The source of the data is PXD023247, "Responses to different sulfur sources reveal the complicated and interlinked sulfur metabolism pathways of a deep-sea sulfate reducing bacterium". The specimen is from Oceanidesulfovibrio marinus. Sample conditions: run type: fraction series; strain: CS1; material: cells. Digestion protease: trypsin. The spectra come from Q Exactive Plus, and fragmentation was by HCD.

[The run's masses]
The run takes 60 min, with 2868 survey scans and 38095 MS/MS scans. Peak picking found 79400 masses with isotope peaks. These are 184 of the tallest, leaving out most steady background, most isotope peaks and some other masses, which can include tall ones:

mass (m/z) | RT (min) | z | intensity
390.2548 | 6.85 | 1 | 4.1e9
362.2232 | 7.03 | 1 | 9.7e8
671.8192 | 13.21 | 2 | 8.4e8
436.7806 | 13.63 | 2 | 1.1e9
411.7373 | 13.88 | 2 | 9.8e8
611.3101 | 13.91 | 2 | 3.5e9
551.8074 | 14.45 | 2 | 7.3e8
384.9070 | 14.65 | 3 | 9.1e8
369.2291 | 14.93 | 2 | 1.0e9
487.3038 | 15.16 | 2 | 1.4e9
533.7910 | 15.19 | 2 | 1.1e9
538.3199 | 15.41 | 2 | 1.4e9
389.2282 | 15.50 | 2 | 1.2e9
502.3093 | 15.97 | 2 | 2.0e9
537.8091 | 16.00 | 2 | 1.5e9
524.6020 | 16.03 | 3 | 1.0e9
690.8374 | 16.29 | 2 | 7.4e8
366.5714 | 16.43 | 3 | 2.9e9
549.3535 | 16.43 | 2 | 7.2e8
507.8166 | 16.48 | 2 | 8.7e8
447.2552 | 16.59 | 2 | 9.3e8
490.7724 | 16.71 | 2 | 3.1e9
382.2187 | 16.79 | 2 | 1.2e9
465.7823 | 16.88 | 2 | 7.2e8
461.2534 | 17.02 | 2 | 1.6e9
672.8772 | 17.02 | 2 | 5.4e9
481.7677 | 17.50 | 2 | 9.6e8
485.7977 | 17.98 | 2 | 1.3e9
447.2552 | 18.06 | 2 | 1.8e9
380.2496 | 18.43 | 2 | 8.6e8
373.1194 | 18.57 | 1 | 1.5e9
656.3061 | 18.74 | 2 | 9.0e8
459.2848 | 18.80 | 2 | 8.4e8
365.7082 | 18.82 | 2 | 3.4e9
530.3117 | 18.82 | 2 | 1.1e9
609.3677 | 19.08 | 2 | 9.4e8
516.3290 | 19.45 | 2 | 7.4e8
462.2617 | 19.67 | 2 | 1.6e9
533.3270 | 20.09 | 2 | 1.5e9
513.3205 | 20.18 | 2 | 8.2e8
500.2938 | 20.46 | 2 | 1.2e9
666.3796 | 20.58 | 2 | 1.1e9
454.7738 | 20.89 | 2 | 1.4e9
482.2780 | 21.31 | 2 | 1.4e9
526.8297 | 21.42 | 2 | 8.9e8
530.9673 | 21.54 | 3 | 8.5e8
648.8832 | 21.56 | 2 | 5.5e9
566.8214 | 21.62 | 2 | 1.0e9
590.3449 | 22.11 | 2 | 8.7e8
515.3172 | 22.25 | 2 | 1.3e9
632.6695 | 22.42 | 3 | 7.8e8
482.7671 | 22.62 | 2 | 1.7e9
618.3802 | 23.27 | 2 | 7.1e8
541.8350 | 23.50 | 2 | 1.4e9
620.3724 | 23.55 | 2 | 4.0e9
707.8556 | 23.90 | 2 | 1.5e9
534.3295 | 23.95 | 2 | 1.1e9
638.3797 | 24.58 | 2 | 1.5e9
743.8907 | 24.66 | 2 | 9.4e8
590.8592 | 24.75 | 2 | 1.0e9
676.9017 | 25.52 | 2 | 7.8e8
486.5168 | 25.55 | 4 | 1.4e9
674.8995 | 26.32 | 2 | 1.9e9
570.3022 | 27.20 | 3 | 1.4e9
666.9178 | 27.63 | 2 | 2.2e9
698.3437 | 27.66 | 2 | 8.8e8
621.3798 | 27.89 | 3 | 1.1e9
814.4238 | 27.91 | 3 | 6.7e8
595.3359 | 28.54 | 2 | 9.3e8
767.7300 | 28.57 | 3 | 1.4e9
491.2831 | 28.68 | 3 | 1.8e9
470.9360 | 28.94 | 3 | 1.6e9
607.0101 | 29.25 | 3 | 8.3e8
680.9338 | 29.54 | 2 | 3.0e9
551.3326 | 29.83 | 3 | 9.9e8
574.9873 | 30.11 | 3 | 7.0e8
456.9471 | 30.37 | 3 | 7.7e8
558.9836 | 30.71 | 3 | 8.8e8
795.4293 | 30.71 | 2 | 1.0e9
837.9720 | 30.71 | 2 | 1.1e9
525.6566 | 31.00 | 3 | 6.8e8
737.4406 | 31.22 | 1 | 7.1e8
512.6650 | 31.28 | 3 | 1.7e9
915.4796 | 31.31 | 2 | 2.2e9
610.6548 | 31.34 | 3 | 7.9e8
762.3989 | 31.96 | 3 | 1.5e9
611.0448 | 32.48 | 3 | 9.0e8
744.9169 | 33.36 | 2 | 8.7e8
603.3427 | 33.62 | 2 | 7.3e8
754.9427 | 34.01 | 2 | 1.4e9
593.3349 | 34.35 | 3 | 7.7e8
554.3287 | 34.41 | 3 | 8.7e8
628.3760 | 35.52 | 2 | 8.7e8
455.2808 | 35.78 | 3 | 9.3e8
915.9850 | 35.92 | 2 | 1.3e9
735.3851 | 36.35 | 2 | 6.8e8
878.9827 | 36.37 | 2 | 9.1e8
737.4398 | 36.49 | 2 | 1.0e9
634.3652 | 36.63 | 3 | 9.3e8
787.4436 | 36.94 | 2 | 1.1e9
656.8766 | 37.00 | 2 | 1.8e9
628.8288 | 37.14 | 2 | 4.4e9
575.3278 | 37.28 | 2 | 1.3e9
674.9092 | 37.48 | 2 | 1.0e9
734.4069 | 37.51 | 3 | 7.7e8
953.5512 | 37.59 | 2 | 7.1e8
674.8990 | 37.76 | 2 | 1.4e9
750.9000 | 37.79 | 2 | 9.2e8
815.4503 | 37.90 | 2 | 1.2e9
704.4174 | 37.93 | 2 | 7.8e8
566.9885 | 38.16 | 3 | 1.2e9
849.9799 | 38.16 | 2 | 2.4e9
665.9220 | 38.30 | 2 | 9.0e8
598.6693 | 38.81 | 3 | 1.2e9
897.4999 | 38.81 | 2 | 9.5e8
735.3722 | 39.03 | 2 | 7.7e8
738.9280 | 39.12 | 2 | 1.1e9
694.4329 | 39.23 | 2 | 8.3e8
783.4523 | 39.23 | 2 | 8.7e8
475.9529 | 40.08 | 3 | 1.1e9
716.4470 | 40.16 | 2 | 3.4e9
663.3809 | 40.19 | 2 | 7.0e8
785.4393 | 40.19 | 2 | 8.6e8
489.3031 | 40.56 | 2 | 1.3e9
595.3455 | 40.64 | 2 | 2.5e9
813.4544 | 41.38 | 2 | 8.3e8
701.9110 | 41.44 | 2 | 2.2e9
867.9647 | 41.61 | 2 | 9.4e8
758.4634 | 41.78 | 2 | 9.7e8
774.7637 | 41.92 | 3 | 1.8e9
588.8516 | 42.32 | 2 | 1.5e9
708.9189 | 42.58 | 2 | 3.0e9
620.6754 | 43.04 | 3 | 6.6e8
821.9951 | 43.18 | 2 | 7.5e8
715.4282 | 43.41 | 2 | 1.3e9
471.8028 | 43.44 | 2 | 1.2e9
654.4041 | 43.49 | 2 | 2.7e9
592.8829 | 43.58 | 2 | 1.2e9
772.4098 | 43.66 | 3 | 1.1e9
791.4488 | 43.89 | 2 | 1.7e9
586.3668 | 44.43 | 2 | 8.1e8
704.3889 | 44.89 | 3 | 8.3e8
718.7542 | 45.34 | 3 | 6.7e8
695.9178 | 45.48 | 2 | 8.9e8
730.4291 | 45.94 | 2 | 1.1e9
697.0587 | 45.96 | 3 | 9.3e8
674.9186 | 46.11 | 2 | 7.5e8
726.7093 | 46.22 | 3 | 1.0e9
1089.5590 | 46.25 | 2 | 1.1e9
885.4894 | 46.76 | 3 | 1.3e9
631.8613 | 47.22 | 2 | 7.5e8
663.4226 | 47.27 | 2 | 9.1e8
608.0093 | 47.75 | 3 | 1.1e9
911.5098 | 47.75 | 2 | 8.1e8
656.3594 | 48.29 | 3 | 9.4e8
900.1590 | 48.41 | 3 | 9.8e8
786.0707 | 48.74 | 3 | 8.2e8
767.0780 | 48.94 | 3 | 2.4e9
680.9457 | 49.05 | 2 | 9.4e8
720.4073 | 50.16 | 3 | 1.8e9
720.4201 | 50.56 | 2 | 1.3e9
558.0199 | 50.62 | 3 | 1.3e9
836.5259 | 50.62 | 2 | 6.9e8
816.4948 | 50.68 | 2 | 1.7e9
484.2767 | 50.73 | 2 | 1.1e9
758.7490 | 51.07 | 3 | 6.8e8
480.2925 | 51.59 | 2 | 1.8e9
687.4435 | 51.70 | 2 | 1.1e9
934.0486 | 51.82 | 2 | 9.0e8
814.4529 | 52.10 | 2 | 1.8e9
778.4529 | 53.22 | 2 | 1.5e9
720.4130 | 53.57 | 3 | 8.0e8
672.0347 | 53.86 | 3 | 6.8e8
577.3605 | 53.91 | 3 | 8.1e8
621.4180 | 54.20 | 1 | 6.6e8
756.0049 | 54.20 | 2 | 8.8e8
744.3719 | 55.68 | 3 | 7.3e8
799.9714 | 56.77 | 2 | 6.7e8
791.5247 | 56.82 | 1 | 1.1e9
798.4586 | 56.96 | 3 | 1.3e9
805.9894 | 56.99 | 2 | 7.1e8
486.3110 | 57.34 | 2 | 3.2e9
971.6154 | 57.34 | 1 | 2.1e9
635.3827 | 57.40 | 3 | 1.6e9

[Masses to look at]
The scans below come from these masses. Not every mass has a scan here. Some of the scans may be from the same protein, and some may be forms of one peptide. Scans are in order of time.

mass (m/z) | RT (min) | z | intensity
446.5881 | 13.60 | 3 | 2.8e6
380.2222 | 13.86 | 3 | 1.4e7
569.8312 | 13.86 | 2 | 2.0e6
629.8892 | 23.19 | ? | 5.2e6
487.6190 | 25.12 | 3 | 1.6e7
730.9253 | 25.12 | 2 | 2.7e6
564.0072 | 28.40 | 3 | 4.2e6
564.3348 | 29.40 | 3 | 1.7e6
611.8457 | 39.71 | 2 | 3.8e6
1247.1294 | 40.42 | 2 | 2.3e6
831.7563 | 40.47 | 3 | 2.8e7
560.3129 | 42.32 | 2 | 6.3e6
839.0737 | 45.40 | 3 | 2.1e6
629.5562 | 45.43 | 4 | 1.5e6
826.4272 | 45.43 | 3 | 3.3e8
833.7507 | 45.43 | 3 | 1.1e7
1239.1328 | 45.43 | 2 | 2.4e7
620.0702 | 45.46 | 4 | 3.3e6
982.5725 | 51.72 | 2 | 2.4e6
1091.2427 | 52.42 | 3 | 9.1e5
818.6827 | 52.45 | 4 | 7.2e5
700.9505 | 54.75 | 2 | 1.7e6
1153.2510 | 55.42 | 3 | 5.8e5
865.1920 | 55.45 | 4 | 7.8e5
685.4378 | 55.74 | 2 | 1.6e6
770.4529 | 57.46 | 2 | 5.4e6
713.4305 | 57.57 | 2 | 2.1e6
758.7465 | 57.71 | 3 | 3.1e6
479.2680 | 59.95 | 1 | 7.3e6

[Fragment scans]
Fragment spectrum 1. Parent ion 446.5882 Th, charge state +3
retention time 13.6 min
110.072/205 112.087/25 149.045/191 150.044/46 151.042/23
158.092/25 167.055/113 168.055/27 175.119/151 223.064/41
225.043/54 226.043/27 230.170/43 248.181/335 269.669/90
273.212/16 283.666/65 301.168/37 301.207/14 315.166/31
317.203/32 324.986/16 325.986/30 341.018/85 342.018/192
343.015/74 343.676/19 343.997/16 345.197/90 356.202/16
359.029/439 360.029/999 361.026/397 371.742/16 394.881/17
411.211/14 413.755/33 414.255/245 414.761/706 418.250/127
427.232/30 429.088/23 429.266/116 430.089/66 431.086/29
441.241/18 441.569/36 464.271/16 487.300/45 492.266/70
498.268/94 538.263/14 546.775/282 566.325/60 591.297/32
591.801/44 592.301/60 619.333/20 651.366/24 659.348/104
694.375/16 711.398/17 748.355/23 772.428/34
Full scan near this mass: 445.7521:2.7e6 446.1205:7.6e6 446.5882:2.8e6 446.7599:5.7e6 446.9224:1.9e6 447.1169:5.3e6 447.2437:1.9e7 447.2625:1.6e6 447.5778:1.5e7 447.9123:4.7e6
Marked peaks: 175.12 y1 +R, 487.30 y4 +NVV, 659.35 y6 +GD, 772.43 y7 +L, 301.21 b1 +[+229.1629]-A, 429.27 b2 +Q, 566.33 b3 +H, 283.67 b3(2+), 158.09 y1-NH3, 273.21 a1, 110.07 imm. H, 112.09 imm. R-NH3, 230.17 intact tag
Match: [+229.1629]-AQHLGDNVVR
Confidence in the match: more likely than not, 70%

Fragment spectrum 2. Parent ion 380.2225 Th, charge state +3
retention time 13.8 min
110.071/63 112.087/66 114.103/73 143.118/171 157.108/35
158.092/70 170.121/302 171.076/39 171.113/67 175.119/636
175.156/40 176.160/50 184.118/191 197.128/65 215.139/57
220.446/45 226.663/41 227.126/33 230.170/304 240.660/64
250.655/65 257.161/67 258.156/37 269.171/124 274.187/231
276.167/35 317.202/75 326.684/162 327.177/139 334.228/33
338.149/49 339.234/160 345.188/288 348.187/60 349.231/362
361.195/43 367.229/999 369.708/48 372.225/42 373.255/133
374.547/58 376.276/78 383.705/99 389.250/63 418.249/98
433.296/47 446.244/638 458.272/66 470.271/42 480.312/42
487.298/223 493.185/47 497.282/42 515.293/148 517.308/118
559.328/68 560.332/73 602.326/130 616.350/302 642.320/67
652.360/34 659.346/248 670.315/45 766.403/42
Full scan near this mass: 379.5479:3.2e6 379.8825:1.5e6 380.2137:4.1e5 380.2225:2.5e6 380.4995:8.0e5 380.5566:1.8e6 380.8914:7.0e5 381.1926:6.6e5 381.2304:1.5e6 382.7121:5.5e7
Marked peaks: 175.12 y1 +R, 274.19 y2 +V, 373.26 y3 +V, 487.30 y4 +N, 602.33 y5 +D, 659.35 y6 +G, 367.23 b1 +[+229.1629]-H, 184.12 b1(2+), 480.31 b2 +L, 240.66 b2(2+), 269.17 b3(2+) +G, 652.36 b4 +D, 326.68 b4(2+), 766.40 b5 +N, 383.71 b5(2+), 157.11 y1-H2O, 158.09 y1-NH3, 257.16 y2-NH3, 470.27 y4-NH3, 642.32 y6-NH3, 339.23 a1, 374.55 prec-NH3(3+), 143.12 internal LG-CO, 171.11 internal LG, 110.07 imm. H, 112.09 imm. R-NH3, 230.17 intact tag
Match: [+229.1629]-HLGDNVVR
Confidence in the match: almost certain, 99%

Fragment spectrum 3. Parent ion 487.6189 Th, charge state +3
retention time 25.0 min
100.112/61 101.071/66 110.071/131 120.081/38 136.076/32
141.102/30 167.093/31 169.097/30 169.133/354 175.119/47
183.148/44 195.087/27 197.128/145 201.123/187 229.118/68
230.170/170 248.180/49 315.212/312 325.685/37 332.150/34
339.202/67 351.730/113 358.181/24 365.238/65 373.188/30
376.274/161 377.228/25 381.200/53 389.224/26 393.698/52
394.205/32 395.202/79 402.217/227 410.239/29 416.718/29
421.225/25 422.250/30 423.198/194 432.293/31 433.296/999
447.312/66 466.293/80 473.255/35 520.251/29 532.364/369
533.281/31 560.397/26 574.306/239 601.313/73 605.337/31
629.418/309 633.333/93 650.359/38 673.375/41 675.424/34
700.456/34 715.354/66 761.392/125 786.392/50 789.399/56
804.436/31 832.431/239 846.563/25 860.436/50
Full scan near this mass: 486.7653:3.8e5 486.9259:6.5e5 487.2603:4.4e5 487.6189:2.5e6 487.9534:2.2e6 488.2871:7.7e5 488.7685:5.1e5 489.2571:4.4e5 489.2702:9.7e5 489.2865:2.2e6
Marked peaks: 376.27 y1 +K[+229.1629], 433.30 y2 +G, 532.36 y3 +V, 629.42 y4 +P, 315.21 y4(2+), 700.46 y5 +A, 229.12 b2 +DL, 423.20 b4 +GH, 520.25 b5 +P, 633.33 b6 +I, 761.39 b7 +Q, 381.20 b7(2+), 832.43 b8 +A, 416.72 b8(2+), 201.12 a2, 395.20 a4, 605.34 a6, 804.44 a8, 141.10 internal AP-CO, 167.09 internal GH-CO, 169.10 internal AP, 169.13 internal PV-CO, 195.09 internal GH, 197.13 internal PV, 339.20 internal PIQ, 410.24 internal PIQA, 101.07 imm. Q, 110.07 imm. H, 230.17 intact tag
Match: DLGHPIQAPVGK[+229.1629]
Confidence in the match: almost certain, 99%

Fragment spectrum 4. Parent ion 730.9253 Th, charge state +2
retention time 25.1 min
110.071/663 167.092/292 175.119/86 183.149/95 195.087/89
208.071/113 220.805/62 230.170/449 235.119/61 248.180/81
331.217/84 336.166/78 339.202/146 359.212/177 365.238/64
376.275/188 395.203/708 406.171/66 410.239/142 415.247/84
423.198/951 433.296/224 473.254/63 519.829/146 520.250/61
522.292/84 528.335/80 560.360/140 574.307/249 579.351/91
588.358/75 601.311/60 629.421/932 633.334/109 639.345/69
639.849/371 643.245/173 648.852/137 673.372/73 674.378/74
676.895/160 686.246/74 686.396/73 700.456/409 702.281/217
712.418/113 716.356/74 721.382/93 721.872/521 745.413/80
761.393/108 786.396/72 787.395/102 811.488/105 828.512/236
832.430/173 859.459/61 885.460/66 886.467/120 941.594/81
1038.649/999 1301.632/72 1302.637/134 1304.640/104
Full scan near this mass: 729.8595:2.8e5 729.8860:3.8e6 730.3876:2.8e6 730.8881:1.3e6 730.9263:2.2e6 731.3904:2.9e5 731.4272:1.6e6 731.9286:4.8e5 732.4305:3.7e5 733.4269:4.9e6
Same neutral mass as scan 3, at another charge and at about the same time. Shared peaks include scan 3's b5, b6, b7, b8, y1, y2, y4 and y5.
Marked peaks: 376.28 y1 +K[+229.1629], 433.30 y2 +G, 629.42 y4 +PV, 700.46 y5 +A, 828.51 y6 +Q, 941.59 y7 +I, 1038.65 y8 +P, 519.83 y8(2+), 588.36 y9(2+) +H, 423.20 b4, 520.25 b5 +P, 633.33 b6 +I, 761.39 b7 +Q, 832.43 b8 +A, 811.49 y6-NH3, 395.20 a4, 167.09 internal GH-CO, 195.09 internal GH, 235.12 internal HP, 339.20 internal PIQ, 410.24 internal PIQA, 110.07 imm. H, 230.17 intact tag
Match: DLGHPIQAPVGK[+229.1629]
Confidence in the match: almost certain, 99%

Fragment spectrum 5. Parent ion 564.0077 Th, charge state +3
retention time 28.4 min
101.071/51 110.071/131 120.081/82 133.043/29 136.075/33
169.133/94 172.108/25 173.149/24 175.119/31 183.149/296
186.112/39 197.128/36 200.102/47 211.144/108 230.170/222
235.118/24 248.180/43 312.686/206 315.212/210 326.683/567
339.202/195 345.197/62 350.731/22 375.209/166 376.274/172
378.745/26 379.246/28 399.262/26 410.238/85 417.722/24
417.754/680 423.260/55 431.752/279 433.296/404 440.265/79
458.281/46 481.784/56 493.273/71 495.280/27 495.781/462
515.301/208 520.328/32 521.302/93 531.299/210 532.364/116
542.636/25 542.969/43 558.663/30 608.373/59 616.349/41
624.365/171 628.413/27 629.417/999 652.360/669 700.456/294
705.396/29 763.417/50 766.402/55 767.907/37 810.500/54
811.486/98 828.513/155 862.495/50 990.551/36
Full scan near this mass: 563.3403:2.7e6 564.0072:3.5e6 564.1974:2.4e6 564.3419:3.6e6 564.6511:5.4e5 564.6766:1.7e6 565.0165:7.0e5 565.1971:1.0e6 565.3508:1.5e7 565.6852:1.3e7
Relative to scan 4, this peptide measures about 229.17 Da heavier. Shared peaks include that scan's y1, y2, y4, y5 and y6. Moved by the same mass: that scan's b4 to 652.36, b6 to 862.50, b7 to 990.55.
Marked peaks: 376.27 y1 +K[+229.1629], 433.30 y2 +G, 532.36 y3 +V, 629.42 y4 +P, 315.21 y4(2+), 700.46 y5 +A, 350.73 y5(2+), 828.51 y6 +Q, 345.20 b1 +[+229.1629]-D, 458.28 b2 +L, 515.30 b3 +G, 652.36 b4 +H, 326.68 b4(2+), 375.21 b5(2+) +P, 862.50 b6 +I, 431.75 b6(2+), 990.55 b7 +Q, 495.78 b7(2+), 531.30 b8(2+) +A, 811.49 y6-NH3, 440.27 b2-H2O, 624.37 a4, 169.13 internal PV-CO, 172.11 internal QA-CO, 183.15 internal PI-CO, 197.13 internal PV, 200.10 internal QA, 211.14 internal PI, 235.12 internal HP, 339.20 internal PIQ, 410.24 internal PIQA, 101.07 imm. Q, 110.07 imm. H, 230.17 intact tag
Match: [+229.1629]-DLGHPIQAPVGK[+229.1629]
Confidence in the match: almost certain, 99%

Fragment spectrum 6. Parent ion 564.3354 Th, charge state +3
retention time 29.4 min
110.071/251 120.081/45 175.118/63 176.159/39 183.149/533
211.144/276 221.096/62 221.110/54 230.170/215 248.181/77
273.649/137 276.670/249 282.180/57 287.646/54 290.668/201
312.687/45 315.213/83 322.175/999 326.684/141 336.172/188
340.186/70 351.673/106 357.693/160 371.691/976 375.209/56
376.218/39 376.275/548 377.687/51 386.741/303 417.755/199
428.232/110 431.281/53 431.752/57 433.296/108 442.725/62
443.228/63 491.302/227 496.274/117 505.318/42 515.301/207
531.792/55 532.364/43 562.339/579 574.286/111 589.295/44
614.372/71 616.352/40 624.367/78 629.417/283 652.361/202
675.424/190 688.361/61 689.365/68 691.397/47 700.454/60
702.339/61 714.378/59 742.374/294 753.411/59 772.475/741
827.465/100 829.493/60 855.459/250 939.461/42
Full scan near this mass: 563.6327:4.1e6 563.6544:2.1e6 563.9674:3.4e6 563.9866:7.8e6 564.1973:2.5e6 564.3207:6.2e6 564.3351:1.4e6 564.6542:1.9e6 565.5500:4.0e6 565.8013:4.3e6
Against scan 5, this peptide measures about 0.98 Da heavier. Recurring here: that scan's b5(2+), b6(2+), y1, y2, y3, y4, y4(2+) and y5. Moved by the same mass, divided by the ion's charge: that scan's b7(2+) to 496.27, b8(2+) to 531.79, y6 to 829.49.
Marked peaks: 376.28 y1 +K[+229.1629], 433.30 y2 +G, 532.36 y3 +V, 629.42 y4 +P, 315.21 y4(2+), 700.45 y5 +A, 829.49 y6 +Q[+0.9840], 515.30 b3 +[+229.1629]-DLG, 652.36 b4 +H, 326.68 b4(2+), 375.21 b5(2+) +P, 431.75 b6(2+) +I, 496.27 b7(2+) +Q[+0.9840], 531.79 b8(2+) +A, 624.37 a4, 340.19 internal PIQ[+0.9840], 110.07 imm. H, 230.17 intact tag
Match: [+229.1629]-DLGHPIQ[+0.9840]APVGK[+229.1629]
Confidence in the match: almost certain, 99%

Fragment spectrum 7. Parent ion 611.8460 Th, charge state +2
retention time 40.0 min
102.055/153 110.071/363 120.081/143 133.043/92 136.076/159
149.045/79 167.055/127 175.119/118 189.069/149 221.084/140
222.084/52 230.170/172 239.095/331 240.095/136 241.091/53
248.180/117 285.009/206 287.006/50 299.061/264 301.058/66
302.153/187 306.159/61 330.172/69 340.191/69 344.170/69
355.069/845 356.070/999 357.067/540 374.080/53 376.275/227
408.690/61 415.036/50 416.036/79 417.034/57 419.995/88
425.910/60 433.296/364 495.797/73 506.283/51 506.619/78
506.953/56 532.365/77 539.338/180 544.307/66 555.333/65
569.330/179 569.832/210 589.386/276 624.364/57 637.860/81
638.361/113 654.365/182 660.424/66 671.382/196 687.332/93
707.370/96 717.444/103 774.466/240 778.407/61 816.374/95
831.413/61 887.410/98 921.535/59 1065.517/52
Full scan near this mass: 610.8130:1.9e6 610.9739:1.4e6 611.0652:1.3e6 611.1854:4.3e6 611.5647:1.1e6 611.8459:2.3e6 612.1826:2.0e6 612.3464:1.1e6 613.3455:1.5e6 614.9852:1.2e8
Marked peaks: 376.28 y1 +K[+229.1629], 433.30 y2 +G, 532.37 y3 +V, 589.39 y4 +G, 660.42 y5 +A, 717.44 y6 +G, 774.47 y7 +G, 921.54 y8 +F, 189.07 b2 +MG, 302.15 b3 +L, 120.08 imm. F, 230.17 intact tag
Match: MGLFGGAGVGK[+229.1629]
Confidence in the match: almost certain, 99%

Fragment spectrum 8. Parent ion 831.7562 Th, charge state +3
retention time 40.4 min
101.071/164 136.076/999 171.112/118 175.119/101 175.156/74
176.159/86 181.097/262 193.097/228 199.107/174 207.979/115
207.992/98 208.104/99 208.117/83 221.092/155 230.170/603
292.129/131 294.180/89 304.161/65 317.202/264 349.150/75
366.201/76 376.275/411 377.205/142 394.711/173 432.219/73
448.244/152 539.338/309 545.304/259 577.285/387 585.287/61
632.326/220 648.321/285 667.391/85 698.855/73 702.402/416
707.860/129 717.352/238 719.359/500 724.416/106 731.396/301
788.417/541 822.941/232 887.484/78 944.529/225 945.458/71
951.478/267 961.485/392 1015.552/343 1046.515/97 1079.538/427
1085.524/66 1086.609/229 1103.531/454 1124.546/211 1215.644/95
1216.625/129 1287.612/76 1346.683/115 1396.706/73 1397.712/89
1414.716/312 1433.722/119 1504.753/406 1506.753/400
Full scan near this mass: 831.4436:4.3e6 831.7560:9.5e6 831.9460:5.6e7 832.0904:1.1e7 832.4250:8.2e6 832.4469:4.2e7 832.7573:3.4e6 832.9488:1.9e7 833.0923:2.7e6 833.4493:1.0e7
Marked peaks: 175.12 y1 +R, 304.16 y2 +E, 432.22 y3 +Q, 545.30 y4 +L, 717.35 y6 +GD, 945.46 y8 +DL, 1046.52 y9 +T, 1103.53 y10 +G, 1216.63 y11 +L, 1414.72 y13 +PT, 707.86 y13(2+), 377.21 b1 +[+229.1629]-M[+15.9949], 632.33 b4 +PSA, 731.40 b5 +V, 788.42 b6 +G, 951.48 b7 +Y, 1079.54 b8 +Q, 1085.52 y10-H2O, 1396.71 y13-H2O, 698.86 y13-H2O(2+), 724.42 b6-CH4SO, 887.48 b7-CH4SO, 349.15 internal GYQ, 585.29 internal PTLGTD, 101.07 imm. Q, 136.08 imm. Y, 230.17 intact tag, 1397.71 y13-H2O isotope
Match: [+229.1629]-M[+15.9949]PSAVGYQPTLGTDLGDLQER
Confidence in the match: almost certain, 99%
Probable co-eluting peptide: [+229.1629]-SMEAALEYYK[+229.1629], charge 2, m/z 831.95; its peaks: 376.28 y1, 448.24 b2, 539.34 y2, 577.29 b3, 648.32 b4, 702.40 y3, 719.36 b5, 944.53 y5, 961.49 b7, 1086.61 y7, 1124.55 b8, 1215.64 y8, 1287.61 b9, 1346.68 y9

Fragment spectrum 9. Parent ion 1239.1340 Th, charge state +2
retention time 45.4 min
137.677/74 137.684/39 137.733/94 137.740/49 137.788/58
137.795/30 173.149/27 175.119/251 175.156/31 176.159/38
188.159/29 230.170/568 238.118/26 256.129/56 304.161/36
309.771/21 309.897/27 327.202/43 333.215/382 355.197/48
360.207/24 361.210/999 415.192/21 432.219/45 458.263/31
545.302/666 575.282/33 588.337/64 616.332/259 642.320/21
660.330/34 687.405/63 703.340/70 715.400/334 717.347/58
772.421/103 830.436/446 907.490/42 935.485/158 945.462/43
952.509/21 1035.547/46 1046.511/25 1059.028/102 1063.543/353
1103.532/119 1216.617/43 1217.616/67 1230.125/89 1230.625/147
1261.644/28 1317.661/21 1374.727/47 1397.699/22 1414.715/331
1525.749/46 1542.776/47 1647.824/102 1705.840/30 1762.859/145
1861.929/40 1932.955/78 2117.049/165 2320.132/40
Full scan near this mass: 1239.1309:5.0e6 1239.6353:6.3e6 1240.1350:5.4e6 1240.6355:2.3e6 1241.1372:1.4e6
Compared with scan 8, the neutral mass is about 15.99 Da lighter. Shared peaks include that scan's y2, y3, y6, y8, y9, y10, y11 and y13. Shifted by that mass: that scan's b1 to 361.21, b4 to 616.33, b5 to 715.40, b6 to 772.42, b7 to 935.49.
Marked peaks: 175.12 y1 +R, 304.16 y2 +E, 432.22 y3 +Q, 660.33 y5 +DL, 717.35 y6 +G, 830.44 y7 +L, 945.46 y8 +D, 1046.51 y9 +T, 1103.53 y10 +G, 1216.62 y11 +L, 1317.66 y12 +T, 1414.72 y13 +P, 1542.78 y14 +Q, 1705.84 y15 +Y, 1762.86 y16 +G, 1861.93 y17 +V, 2117.05 y20 +PSA, 1059.03 y20(2+), 361.21 b1 +[+229.1629]-M, 458.26 b2 +P, 616.33 b4 +SA, 715.40 b5 +V, 772.42 b6 +G, 935.49 b7 +Y, 1063.54 b8 +Q, 1261.64 b10 +PT, 1374.73 b11 +L, 1647.82 b14 +GTD, 1932.96 b17 +LGD, 415.19 y3-NH3, 642.32 y5-H2O, 1397.70 y13-NH3, 1525.75 y14-NH3, 333.22 a1, 588.34 a4, 687.41 a5, 907.49 a7, 1035.55 a8, 1230.13 prec-H2O(2+), 1230.63 prec-NH3(2+), 238.12 internal PSA-H2O, 256.13 internal PSA, 355.20 internal PSAV, 575.28 internal PSAVGY, 230.17 intact tag
Match: [+229.1629]-MPSAVGYQPTLGTDLGDLQER
Confidence in the match: almost certain, 99%

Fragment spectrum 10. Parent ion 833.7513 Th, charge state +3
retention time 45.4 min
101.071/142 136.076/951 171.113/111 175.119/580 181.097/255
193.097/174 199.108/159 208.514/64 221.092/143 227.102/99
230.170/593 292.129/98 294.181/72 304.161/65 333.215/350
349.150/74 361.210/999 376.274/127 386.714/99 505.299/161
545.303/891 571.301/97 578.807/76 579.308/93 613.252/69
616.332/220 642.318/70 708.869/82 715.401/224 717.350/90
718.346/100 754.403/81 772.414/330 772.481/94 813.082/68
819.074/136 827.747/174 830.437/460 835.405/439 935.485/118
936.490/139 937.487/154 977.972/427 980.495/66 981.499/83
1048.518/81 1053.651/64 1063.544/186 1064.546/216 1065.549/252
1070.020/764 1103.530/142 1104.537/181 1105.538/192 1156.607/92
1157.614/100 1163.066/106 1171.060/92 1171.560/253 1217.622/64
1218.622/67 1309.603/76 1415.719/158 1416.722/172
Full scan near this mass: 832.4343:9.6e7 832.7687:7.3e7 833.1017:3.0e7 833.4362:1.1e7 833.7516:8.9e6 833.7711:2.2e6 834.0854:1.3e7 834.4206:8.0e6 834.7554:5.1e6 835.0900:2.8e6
Against scan 9, this peptide measures about 21.98 Da heavier. The peaks in common include that scan's b4, b5, b7, b8, y1, y2, y6 and y7. Moved by the same mass, divided by the ion's charge: that scan's y20(2+) to 1070.02.
Marked peaks: 175.12 y1 +R, 304.16 y2 +E, 717.35 y6, 830.44 y7 +L, 977.97 y18(2+), 1070.02 y20(2+) +PS, 361.21 b1 +[+229.1629]-M, 616.33 b4 +PSA, 715.40 b5 +V, 935.49 b7 +GY, 1063.54 b8 +Q, 642.32 y5-H2O, 333.22 a1, 827.75 prec-H2O(3+), 171.11 internal AV, 181.10 internal PT-H2O, 193.10 internal GY-CO, 199.11 internal PT, 221.09 internal GY, 292.13 internal YQ, 349.15 internal GYQ, 101.07 imm. Q, 136.08 imm. Y, 230.17 intact tag, 936.49 b7 isotope, 937.49 b7 2nd isotope, 1064.55 b8 isotope, 1065.55 b8 2nd isotope
Match: [+229.1629]-MPSAVGYQPTLGTDLGDLQER with a sodium ion in place of a proton (+21.982 Da) (unlocalised)
Confidence in the match: highly likely, 90%

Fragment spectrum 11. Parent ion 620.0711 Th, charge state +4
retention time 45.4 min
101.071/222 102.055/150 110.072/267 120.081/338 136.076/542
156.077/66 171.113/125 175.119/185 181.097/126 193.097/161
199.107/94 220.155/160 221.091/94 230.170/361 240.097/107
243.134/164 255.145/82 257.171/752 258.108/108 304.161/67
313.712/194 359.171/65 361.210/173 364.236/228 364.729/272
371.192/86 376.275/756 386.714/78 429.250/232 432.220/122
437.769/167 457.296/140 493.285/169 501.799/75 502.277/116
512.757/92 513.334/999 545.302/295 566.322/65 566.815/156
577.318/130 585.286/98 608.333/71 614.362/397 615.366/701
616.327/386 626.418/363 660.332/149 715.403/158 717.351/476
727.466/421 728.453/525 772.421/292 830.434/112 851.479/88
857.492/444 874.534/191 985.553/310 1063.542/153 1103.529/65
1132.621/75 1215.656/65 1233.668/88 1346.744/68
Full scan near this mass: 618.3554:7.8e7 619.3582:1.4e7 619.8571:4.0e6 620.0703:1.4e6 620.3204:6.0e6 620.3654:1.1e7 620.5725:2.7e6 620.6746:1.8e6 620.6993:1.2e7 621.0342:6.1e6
Same neutral mass as scan 9, in a different charge state and at about the same time. Shared peaks include that scan's b8, y1, y2, y3, y5, y6, y7 and y10.
Marked peaks: 175.12 y1 +R, 304.16 y2 +E, 432.22 y3 +Q, 660.33 y5 +DL, 717.35 y6 +G, 830.43 y7 +L, 1103.53 y10 +GTD, 361.21 b1 +[+229.1629]-M, 616.33 b4 +PSA, 715.40 b5 +V, 772.42 b6 +G, 1063.54 b8 +YQ, 371.19 internal LQE, 585.29 internal PTLGTD, 101.07 imm. Q, 102.06 imm. E, 136.08 imm. Y, 230.17 intact tag
Match: [+229.1629]-MPSAVGYQPTLGTDLGDLQER
Confidence in the match: almost certain, 99%

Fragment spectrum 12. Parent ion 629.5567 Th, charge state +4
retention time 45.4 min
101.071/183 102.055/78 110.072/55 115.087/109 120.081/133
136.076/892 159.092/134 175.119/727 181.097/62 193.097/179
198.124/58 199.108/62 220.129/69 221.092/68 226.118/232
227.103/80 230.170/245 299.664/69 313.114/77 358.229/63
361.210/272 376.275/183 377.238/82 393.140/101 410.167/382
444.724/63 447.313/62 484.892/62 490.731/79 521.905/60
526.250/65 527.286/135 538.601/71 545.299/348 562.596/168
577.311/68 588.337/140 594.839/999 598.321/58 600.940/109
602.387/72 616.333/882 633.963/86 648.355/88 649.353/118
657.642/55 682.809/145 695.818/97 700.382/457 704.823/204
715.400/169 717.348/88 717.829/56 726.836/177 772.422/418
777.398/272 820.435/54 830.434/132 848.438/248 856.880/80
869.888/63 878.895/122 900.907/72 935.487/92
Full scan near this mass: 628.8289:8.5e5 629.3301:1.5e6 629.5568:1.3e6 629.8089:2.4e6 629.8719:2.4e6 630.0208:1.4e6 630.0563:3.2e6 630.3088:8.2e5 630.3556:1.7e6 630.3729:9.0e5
Relative to scan 11, the neutral mass is about 37.94 Da heavier. Recurring here: scan 11's b1, b4, b5, b6, y1, y6 and y7.
Marked peaks: 175.12 y1 +R, 717.35 y6, 830.43 y7 +L, 726.84 y13(2+), 900.91 y16(2+) +GYQ, 361.21 b1 +[+229.1629]-M, 545.30 b3 +PS, 616.33 b4 +A, 715.40 b5 +V, 772.42 b6 +G, 935.49 b7 +Y, 717.83 y13-H2O(2+), 527.29 b3-H2O, 598.32 b4-H2O, 588.34 a4, 101.07 imm. Q, 102.06 imm. E, 136.08 imm. Y, 230.17 intact tag
Match: [+229.1629]-MPSAVGYQPTLGTDLGDLQER plus a calcium ion in place of two protons (+37.947 Da), site not determined
Confidence in the match: highly likely, 90%

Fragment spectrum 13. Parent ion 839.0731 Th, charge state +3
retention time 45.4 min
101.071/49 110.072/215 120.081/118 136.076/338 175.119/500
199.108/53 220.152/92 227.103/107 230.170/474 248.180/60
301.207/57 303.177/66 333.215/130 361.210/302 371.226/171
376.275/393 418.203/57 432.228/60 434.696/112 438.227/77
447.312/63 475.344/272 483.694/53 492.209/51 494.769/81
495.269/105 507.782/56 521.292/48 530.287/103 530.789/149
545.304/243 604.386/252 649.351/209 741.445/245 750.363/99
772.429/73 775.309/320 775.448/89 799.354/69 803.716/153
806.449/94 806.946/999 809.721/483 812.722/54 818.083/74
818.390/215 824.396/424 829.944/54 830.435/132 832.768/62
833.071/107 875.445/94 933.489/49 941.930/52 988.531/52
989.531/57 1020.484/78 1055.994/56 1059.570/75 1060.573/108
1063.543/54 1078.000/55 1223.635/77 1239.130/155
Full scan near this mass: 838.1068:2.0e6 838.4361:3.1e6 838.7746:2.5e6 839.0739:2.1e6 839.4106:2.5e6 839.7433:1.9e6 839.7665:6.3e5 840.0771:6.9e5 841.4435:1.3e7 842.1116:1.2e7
Marked peaks: 175.12 y1 +R, 830.44 y7, 492.21 y8(2+) +D[+37.9469], 1078.00 y20(2+), 361.21 b1 +[+229.1629]-M, 772.43 b6, 1063.54 b8 +YQ, 483.69 y8-NH3(2+), 941.93 y17-NH3(2+), 333.22 a1, 833.07 prec-H2O(3+), 101.07 imm. Q, 136.08 imm. Y, 230.17 intact tag
Match: [+229.1629]-MPSAVGYQPTLGTDLGDLQER, carrying a calcium ion in place of two protons (+37.947 Da) at an undetermined site
Confidence in the match: about even, 40%

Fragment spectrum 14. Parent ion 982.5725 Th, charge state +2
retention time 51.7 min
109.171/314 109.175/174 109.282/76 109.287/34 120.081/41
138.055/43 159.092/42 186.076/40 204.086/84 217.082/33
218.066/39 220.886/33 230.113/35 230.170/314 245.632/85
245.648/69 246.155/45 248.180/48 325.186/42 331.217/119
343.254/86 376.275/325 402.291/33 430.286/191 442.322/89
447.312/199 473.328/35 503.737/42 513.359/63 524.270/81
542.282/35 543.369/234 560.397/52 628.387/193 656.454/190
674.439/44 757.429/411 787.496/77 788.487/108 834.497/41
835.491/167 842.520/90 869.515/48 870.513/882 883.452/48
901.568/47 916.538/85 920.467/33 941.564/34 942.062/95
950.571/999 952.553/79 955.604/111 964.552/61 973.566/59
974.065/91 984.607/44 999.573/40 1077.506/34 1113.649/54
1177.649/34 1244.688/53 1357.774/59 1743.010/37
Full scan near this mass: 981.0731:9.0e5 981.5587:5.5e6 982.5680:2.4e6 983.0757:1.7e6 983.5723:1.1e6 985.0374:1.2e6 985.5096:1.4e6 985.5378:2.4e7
Marked peaks: 376.28 y1 +K[+229.1629], 447.31 y2 +A, 560.40 y3 +I, 674.44 y4 +N, 788.49 y5 +N, 901.57 y6 +I, 1177.65 y8 +EM[+15.9949], 331.22 b1 +[+229.1629]-T, 430.29 b2 +V, 543.37 b3 +I, 656.45 b4 +L, 787.50 b5 +M, 916.54 b6 +E, 984.61 y7-CH4SO, 1113.65 y8-CH4SO, 1244.69 y9-CH4SO, 1357.77 y10-CH4SO, 999.57 b7-CH4SO, 402.29 a2, 950.57 prec-CH4SO(2+), 973.57 prec-H2O(2+), 974.07 prec-NH3(2+), 230.17 intact tag
Match: [+229.1629]-TVILMEM[+15.9949]INNIAK[+229.1629]
Confidence in the match: almost certain, 99%

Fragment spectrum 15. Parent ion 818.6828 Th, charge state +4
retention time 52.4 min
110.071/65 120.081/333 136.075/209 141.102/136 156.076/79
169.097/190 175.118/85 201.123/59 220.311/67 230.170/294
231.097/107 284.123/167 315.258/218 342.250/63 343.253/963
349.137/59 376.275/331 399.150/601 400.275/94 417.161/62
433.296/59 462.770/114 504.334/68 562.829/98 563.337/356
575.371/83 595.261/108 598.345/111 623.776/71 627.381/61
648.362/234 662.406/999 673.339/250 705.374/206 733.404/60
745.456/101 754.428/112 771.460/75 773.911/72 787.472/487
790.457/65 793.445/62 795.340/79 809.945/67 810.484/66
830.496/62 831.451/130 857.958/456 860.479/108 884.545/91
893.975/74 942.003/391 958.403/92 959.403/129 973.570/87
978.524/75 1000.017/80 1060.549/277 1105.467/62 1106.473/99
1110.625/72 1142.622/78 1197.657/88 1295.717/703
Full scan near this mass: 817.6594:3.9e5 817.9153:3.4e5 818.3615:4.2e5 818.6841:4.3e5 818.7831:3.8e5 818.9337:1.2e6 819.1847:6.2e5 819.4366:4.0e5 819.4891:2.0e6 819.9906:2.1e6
Marked peaks: 175.12 y1 +R, 745.46 y7, 860.48 y8 +D, 973.57 y9 +L, 1110.63 y10 +H, 1197.66 y11 +S, 773.91 y14(2+) +TTF, 857.96 y16(2+) +PA, 942.00 y18(2+) +PA, 400.28 b2 +[+229.1629]-AV, 563.34 b3 +Y, 662.41 b4 +V, 830.50 b6 +PA, 1060.55 b8 +DD, 284.12 internal PAD, 399.15 internal PADD, 110.07 imm. H, 120.08 imm. F, 136.08 imm. Y, 230.17 intact tag
Match: [+229.1629]-AVYVPADDLTDPAPATTFSHLDGTLVLSR
Confidence in the match: almost certain, 99%

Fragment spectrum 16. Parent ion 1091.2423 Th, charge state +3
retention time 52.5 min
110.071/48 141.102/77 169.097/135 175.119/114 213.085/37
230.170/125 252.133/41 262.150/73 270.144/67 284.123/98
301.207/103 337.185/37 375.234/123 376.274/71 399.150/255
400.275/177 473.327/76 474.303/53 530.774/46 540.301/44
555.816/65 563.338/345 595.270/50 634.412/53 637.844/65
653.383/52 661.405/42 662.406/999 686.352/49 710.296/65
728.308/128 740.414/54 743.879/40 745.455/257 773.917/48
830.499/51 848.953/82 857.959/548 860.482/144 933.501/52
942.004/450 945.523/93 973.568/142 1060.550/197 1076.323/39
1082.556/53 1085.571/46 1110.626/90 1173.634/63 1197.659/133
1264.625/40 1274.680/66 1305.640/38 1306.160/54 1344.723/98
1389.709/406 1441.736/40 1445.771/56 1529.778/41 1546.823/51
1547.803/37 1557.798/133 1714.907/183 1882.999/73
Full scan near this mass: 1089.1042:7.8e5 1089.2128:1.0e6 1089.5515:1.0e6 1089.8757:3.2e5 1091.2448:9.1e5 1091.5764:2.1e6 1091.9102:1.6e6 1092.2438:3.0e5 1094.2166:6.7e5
Same neutral mass as scan 15, in a different charge state and at about the same time. Recurring here: scan 15's y7, y8, y9, y10, y11, y14(2+), y16(2+) and y18(2+).
Marked peaks: 175.12 y1 +R, 262.15 y2 +S, 375.23 y3 +L, 474.30 y4 +V, 745.46 y7 +GTL, 860.48 y8 +D, 973.57 y9 +L, 1110.63 y10 +H, 555.82 y10(2+), 1197.66 y11 +S, 1344.72 y12 +F, 1445.77 y13 +T, 1546.82 y14 +T, 773.92 y14(2+), 1714.91 y16 +PA, 857.96 y16(2+), 1883.00 y18 +PA, 942.00 y18(2+), 301.21 b1 +[+229.1629]-A, 400.28 b2 +V, 563.34 b3 +Y, 662.41 b4 +V, 830.50 b6 +PA, 945.52 b7 +D, 1060.55 b8 +D, 1173.63 b9 +L, 1274.68 b10 +T, 1389.71 b11 +D, 1557.80 b13 +PA, 848.95 y16-H2O(2+), 634.41 a4, 1085.57 prec-NH3(3+), 141.10 internal PA-CO, 169.10 internal PA, 213.09 internal DP, 252.13 internal PAT-H2O, 270.14 internal PAT, 284.12 internal PAD, 337.19 internal PAPA, 399.15 internal PADD, 110.07 imm. H, 230.17 intact tag
Match: [+229.1629]-AVYVPADDLTDPAPATTFSHLDGTLVLSR
Confidence in the match: almost certain, 99%

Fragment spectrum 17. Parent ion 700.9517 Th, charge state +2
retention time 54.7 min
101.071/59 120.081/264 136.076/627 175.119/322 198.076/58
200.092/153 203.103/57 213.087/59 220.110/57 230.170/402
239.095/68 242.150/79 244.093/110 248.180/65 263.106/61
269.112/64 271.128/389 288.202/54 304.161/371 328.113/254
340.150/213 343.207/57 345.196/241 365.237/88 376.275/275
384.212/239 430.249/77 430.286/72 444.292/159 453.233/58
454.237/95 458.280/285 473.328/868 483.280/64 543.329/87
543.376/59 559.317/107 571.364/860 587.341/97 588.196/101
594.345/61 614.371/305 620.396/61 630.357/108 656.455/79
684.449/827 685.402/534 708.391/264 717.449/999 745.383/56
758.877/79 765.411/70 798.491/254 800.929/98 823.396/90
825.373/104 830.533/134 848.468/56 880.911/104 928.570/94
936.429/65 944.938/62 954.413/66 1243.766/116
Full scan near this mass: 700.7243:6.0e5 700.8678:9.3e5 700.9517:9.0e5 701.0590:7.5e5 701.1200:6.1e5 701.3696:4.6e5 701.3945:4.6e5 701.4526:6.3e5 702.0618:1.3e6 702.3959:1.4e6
Marked peaks: 376.28 y1 +K[+229.1629], 473.33 y2 +P, 620.40 y3 +F, 717.45 y4 +P, 830.53 y5 +I, 345.20 b1 +[+229.1629]-D, 458.28 b2 +L, 571.36 b3 +L, 684.45 b4 +I, 928.57 b6 +PF, 430.29 a2, 656.46 a4, 120.08 imm. F, 230.17 intact tag
Match: [+229.1629]-DLLIPFPK[+229.1629]
Confidence in the match: almost certain, 99%

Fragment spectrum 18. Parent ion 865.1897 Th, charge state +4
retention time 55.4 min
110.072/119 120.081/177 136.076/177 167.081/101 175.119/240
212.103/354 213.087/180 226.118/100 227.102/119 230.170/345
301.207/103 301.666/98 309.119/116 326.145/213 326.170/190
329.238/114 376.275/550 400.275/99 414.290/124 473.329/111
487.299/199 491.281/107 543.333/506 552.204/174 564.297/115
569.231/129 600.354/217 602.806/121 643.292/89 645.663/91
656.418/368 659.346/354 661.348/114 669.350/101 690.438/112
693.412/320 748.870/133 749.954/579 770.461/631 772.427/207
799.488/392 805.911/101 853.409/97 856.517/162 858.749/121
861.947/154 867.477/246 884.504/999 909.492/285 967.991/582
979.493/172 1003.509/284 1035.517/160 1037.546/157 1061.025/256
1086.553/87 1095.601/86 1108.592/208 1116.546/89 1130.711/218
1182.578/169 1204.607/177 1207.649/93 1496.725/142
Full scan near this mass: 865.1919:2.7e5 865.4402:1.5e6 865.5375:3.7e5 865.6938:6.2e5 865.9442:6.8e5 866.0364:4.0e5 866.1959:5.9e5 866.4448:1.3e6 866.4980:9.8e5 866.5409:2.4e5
Relative to scan 2, this peptide measures about 2319.08 Da heavier. The peaks in common include scan 2's y1, y4 and y6.
Marked peaks: 175.12 y1 +R, 487.30 y4 +NVV, 301.67 y5(2+) +D, 659.35 y6 +G, 772.43 y7 +L, 909.49 y8 +H, 1037.55 y9 +Q, 1108.59 y10 +A, 1207.65 y11 +V, 1496.73 y13 +C[+57.0215]E, 748.87 y13(2+), 861.95 y15(2+) +LI, 967.99 y17(2+) +PD, 645.66 y17(3+), 1003.51 y18(2+) +A, 1061.03 y19(2+) +D, 858.75 y23(3+), 301.21 b1 +[+229.1629]-A, 414.29 b2 +L, 543.33 b3 +E, 656.42 b4 +I, 770.46 b5 +N, 884.50 b6 +N, 1095.60 b8 +PN, 1116.55 y20-NH3(2+), 867.48 b6-NH3, 212.10 internal NP, 213.09 internal PD, 326.15 internal NNP, 326.17 internal PDL, 569.23 internal PNNQD, 110.07 imm. H, 230.17 intact tag
Match: [+229.1629]-ALEINNPNNQDAPDLIC[+57.0215]EVAQHLGDNVVR
Confidence in the match: almost certain, 99%

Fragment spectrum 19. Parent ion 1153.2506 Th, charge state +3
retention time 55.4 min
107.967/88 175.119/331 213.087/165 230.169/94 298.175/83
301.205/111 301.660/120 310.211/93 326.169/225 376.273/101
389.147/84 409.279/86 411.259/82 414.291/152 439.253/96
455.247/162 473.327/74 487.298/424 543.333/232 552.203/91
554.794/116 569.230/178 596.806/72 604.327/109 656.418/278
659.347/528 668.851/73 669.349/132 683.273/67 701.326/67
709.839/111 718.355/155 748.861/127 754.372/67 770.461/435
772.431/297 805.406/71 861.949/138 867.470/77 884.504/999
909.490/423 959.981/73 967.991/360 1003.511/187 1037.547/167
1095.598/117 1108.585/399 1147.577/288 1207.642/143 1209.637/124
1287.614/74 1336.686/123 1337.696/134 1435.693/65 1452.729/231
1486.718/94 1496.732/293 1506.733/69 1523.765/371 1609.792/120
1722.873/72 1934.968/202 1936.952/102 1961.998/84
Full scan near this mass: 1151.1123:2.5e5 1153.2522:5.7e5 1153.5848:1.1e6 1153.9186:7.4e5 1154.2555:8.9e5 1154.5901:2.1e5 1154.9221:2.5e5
The same neutral mass as scan 18, at another charge and at about the same time. Recurring here: scan 18's y9, y10, y11, y13, y13(2+), y15(2+), y17(2+) and y18(2+).
Marked peaks: 175.12 y1 +R, 487.30 y4 +NVV, 659.35 y6 +GD, 772.43 y7 +L, 909.49 y8 +H, 455.25 y8(2+), 1037.55 y9 +Q, 1108.59 y10 +A, 554.79 y10(2+), 1207.64 y11 +V, 604.33 y11(2+), 1336.69 y12 +E, 668.85 y12(2+), 1496.73 y13 +C[+57.0215], 748.86 y13(2+), 1609.79 y14 +I, 805.41 y14(2+), 1722.87 y15 +L, 861.95 y15(2+), 1934.97 y17 +PD, 967.99 y17(2+), 1003.51 y18(2+) +A, 1287.61 y23(2+), 301.21 b1 +[+229.1629]-A, 414.29 b2 +L, 543.33 b3 +E, 656.42 b4 +I, 770.46 b5 +N, 884.50 b6 +N, 1095.60 b8 +PN, 1209.64 b9 +N, 1337.70 b10 +Q, 1452.73 b11 +D, 1523.77 b12 +A, 1962.00 b16, 867.47 b6-NH3, 1435.69 b11-NH3, 1506.73 b12-NH3, 1147.58 prec-NH3(3+), 213.09 internal PD, 326.17 internal PDL, 389.15 internal C[+57.0215]EV, 439.25 internal PDLI, 569.23 internal PNNQD, 230.17 intact tag
Match: [+229.1629]-ALEINNPNNQDAPDLIC[+57.0215]EVAQHLGDNVVR
Confidence in the match: almost certain, 99%

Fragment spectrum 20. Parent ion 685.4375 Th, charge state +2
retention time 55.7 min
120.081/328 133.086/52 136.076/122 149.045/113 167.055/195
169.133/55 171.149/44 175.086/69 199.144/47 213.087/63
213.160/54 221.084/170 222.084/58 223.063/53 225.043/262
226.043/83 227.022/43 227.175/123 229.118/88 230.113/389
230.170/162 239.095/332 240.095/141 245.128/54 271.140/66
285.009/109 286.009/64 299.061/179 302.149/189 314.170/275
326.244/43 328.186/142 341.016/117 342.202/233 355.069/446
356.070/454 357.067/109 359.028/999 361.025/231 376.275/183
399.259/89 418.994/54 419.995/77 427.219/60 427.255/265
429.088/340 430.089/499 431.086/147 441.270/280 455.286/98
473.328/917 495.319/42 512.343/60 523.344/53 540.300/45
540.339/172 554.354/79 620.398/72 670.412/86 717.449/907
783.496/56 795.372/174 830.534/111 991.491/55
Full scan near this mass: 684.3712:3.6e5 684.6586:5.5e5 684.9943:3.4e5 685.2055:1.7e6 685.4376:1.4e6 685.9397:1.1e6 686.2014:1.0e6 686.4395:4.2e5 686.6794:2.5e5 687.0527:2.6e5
Against scan 17, the neutral mass is about 31.03 Da lighter. Recurring here: scan 17's y1, y2, y3, y4 and y5. Moved by the same mass: scan 17's b1 to 314.17 (b3 here), b2 to 427.26 (b4 here), b3 to 540.34 (b5 here).
Marked peaks: 376.28 y1 +K[+229.1629], 473.33 y2 +P, 620.40 y3 +F, 717.45 y4 +P, 830.53 y5 +I, 199.14 b2 +VV, 314.17 b3 +D, 427.26 b4 +L, 540.34 b5 +L, 171.15 a2, 399.26 a4, 512.34 a5, 328.19 internal VDL, 342.20 internal DLL, 441.27 internal VDLL, 455.29 internal DLLI, 120.08 imm. F, 230.17 intact tag
Match: VVDLLIPFPK[+229.1629]
Confidence in the match: almost certain, 99%

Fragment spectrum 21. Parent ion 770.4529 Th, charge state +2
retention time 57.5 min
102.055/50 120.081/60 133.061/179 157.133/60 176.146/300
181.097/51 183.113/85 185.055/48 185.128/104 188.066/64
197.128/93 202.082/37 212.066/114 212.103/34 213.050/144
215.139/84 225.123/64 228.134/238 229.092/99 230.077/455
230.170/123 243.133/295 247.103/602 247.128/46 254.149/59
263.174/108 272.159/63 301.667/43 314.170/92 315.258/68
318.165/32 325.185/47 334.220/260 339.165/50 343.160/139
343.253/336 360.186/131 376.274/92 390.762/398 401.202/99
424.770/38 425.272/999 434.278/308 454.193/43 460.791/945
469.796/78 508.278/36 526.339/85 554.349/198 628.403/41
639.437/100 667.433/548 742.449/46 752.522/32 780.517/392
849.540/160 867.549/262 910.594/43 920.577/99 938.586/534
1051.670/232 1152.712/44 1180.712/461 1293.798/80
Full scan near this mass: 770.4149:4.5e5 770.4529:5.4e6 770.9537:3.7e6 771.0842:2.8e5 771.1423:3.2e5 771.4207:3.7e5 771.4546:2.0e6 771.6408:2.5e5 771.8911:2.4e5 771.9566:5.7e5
Marked peaks: 133.06 y1 +N, 247.10 y2 +N, 360.19 y3 +I, 343.25 b1 +[+229.1629]-L, 554.35 b3 +PN, 667.43 b4 +I, 780.52 b5 +L, 867.55 b6 +S, 938.59 b7 +A, 1051.67 b8 +L, 1180.71 b9 +E, 1293.80 b10 +I, 229.09 y2-H2O, 230.08 y2-NH3, 343.16 y3-NH3, 849.54 b6-H2O, 920.58 b7-H2O, 315.26 a1, 639.44 a4, 752.52 a5, 910.59 a7, 1152.71 a9, 157.13 internal AL-CO, 185.13 internal AL, 212.10 internal PN, 215.14 internal LE-CO, 225.12 internal LE-H2O, 228.13 internal NI, 243.13 internal LE, 254.15 internal LSA-H2O, 272.16 internal LSA, 314.17 internal ALE, 325.19 internal PNI, 401.20 internal SALE, 102.06 imm. E, 230.17 intact tag
Match: [+229.1629]-LPNILSALEINN
Confidence in the match: almost certain, 99%

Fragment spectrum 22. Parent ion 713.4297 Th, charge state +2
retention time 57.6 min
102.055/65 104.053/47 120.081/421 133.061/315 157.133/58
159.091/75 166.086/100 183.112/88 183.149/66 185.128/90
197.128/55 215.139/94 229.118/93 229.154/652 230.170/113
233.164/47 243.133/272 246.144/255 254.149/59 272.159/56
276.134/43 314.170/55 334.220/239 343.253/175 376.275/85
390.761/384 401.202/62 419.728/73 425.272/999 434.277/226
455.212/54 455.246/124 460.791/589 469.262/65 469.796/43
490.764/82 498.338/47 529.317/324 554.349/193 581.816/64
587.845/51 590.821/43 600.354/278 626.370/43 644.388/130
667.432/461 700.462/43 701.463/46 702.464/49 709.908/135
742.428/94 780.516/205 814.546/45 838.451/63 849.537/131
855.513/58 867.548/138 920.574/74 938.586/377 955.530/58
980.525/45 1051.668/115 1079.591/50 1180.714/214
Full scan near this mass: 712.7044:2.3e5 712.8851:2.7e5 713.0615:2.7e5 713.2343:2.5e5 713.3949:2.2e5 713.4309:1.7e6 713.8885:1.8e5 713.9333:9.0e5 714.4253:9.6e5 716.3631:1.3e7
Compared with scan 21, this peptide measures about 114.05 Da lighter. Shared peaks include scan 21's b3, b4, b5, b6, b7, b8, b9 and y1. Moved by the same mass: scan 21's y3 to 246.14 (y2 here).
Marked peaks: 133.06 y1 +N, 246.14 y2 +I, 343.25 b1 +[+229.1629]-L, 554.35 b3 +PN, 667.43 b4 +I, 780.52 b5 +L, 867.55 b6 +S, 938.59 b7 +A, 1051.67 b8 +L, 1180.71 b9 +E, 229.12 y2-NH3, 849.54 b6-H2O, 920.57 b7-H2O, 254.15 internal LSA-H2O, 272.16 internal LSA, 314.17 internal ALE, 401.20 internal SALE, 102.06 imm. E, 230.17 intact tag
Match: [+229.1629]-LPNILSALEIN
Confidence in the match: almost certain, 99%

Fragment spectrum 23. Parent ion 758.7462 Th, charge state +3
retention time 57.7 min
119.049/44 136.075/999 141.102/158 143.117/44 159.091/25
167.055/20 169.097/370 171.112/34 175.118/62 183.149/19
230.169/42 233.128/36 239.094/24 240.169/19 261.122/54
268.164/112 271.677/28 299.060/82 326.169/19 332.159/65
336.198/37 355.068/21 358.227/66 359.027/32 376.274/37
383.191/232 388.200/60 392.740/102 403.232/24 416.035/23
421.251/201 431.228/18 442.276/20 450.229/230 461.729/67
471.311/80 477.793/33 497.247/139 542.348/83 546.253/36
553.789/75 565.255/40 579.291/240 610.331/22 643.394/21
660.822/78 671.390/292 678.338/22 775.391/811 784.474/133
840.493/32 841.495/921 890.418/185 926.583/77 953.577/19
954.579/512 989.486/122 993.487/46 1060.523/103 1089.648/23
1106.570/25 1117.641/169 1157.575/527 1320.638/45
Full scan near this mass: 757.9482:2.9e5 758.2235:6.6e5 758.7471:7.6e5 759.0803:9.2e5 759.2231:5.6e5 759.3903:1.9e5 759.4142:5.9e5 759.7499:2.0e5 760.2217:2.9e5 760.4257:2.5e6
Marked peaks: 175.12 y1 +R, 450.23 y4 +STS, 565.26 y5 +D, 678.34 y6 +L, 775.39 y7 +P, 388.20 y7(2+), 890.42 y8 +D, 989.49 y9 +V, 1060.52 y10 +A, 1157.58 y11 +P, 579.29 y11(2+), 1320.64 y12 +Y, 660.82 y12(2+), 358.23 b1 +[+229.1629]-Q, 471.31 b2 +I, 542.35 b3 +A, 671.39 b4 +E, 784.47 b5 +L, 841.50 b6 +G, 954.58 b7 +I, 1117.64 b8 +Y, 643.39 a4, 926.58 a7, 1089.65 a8, 141.10 internal PA-CO, 143.12 internal LG-CO, 169.10 internal PA, 171.11 internal LG, 233.13 internal YP-CO, 261.12 internal YP, 268.16 internal PAV, 326.17 internal DPL, 332.16 internal YPA, 383.19 internal PAVD, 431.23 internal GIYP, 136.08 imm. Y, 230.17 intact tag
Match: [+229.1629]-QIAELGIYPAVDPLDSTSR
Confidence in the match: almost certain, 99%

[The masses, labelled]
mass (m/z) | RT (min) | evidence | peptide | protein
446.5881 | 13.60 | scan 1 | [+229.1629]-AQHLGDNVVR (uncertain) | atpD, if the peptide is right
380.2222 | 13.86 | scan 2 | [+229.1629]-HLGDNVVR | atpD
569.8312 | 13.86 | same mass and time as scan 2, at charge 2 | [+229.1629]-HLGDNVVR | atpD
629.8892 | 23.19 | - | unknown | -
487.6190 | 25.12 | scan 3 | DLGHPIQAPVGK[+229.1629] | atpD
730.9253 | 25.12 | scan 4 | DLGHPIQAPVGK[+229.1629] | atpD
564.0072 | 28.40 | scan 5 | [+229.1629]-DLGHPIQAPVGK[+229.1629] | atpD
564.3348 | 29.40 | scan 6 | [+229.1629]-DLGHPIQ[+0.9840]APVGK[+229.1629] | atpD
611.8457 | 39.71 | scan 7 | MGLFGGAGVGK[+229.1629] | atpD
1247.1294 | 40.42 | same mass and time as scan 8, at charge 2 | [+229.1629]-M[+15.9949]PSAVGYQPTLGTDLGDLQER | atpD
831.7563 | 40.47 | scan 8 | [+229.1629]-M[+15.9949]PSAVGYQPTLGTDLGDLQER | atpD
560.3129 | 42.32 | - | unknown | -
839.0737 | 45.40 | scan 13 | [+229.1629]-MPSAVGYQPTLGTDLGDLQER, carrying a calcium ion in place of two protons (+37.947 Da) at an undetermined site (only a guess) | atpD, if the peptide is right
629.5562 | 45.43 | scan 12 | [+229.1629]-MPSAVGYQPTLGTDLGDLQER with a calcium ion in place of two protons (+37.947 Da) (unlocalised) | atpD
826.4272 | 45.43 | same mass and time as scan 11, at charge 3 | [+229.1629]-MPSAVGYQPTLGTDLGDLQER | atpD
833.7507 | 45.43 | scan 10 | [+229.1629]-MPSAVGYQPTLGTDLGDLQER, carrying a sodium ion in place of a proton (+21.982 Da) at an undetermined site | atpD
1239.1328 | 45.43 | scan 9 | [+229.1629]-MPSAVGYQPTLGTDLGDLQER | atpD
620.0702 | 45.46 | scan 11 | [+229.1629]-MPSAVGYQPTLGTDLGDLQER | atpD
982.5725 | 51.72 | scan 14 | [+229.1629]-TVILMEM[+15.9949]INNIAK[+229.1629] | atpD
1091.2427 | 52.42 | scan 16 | [+229.1629]-AVYVPADDLTDPAPATTFSHLDGTLVLSR | atpD
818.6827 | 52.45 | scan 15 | [+229.1629]-AVYVPADDLTDPAPATTFSHLDGTLVLSR | atpD
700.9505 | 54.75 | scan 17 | [+229.1629]-DLLIPFPK[+229.1629] | atpD
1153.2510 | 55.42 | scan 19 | [+229.1629]-ALEINNPNNQDAPDLIC[+57.0215]EVAQHLGDNVVR | atpD
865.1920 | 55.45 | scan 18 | [+229.1629]-ALEINNPNNQDAPDLIC[+57.0215]EVAQHLGDNVVR | atpD
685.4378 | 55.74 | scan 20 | VVDLLIPFPK[+229.1629] | atpD
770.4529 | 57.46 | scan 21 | [+229.1629]-LPNILSALEINN | atpD
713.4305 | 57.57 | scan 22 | [+229.1629]-LPNILSALEIN | atpD
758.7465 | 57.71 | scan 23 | [+229.1629]-QIAELGIYPAVDPLDSTSR | atpD
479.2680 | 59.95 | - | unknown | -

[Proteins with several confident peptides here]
- Scans 2, 3, 4, 5, 6, 7, 8, 9, 10, 11, 12, 14, 15, 16, 17, 18, 19, 20, 21, 22 and 23: 12 peptides of ATP synthase subunit beta (atpD, A0A6P1ZNR4). These scans cover residues 25-59, 77-88, 139-148, 152-175, 269-289 and 303-350 of its 471 residues. Scans 1 and 13 may belong here too.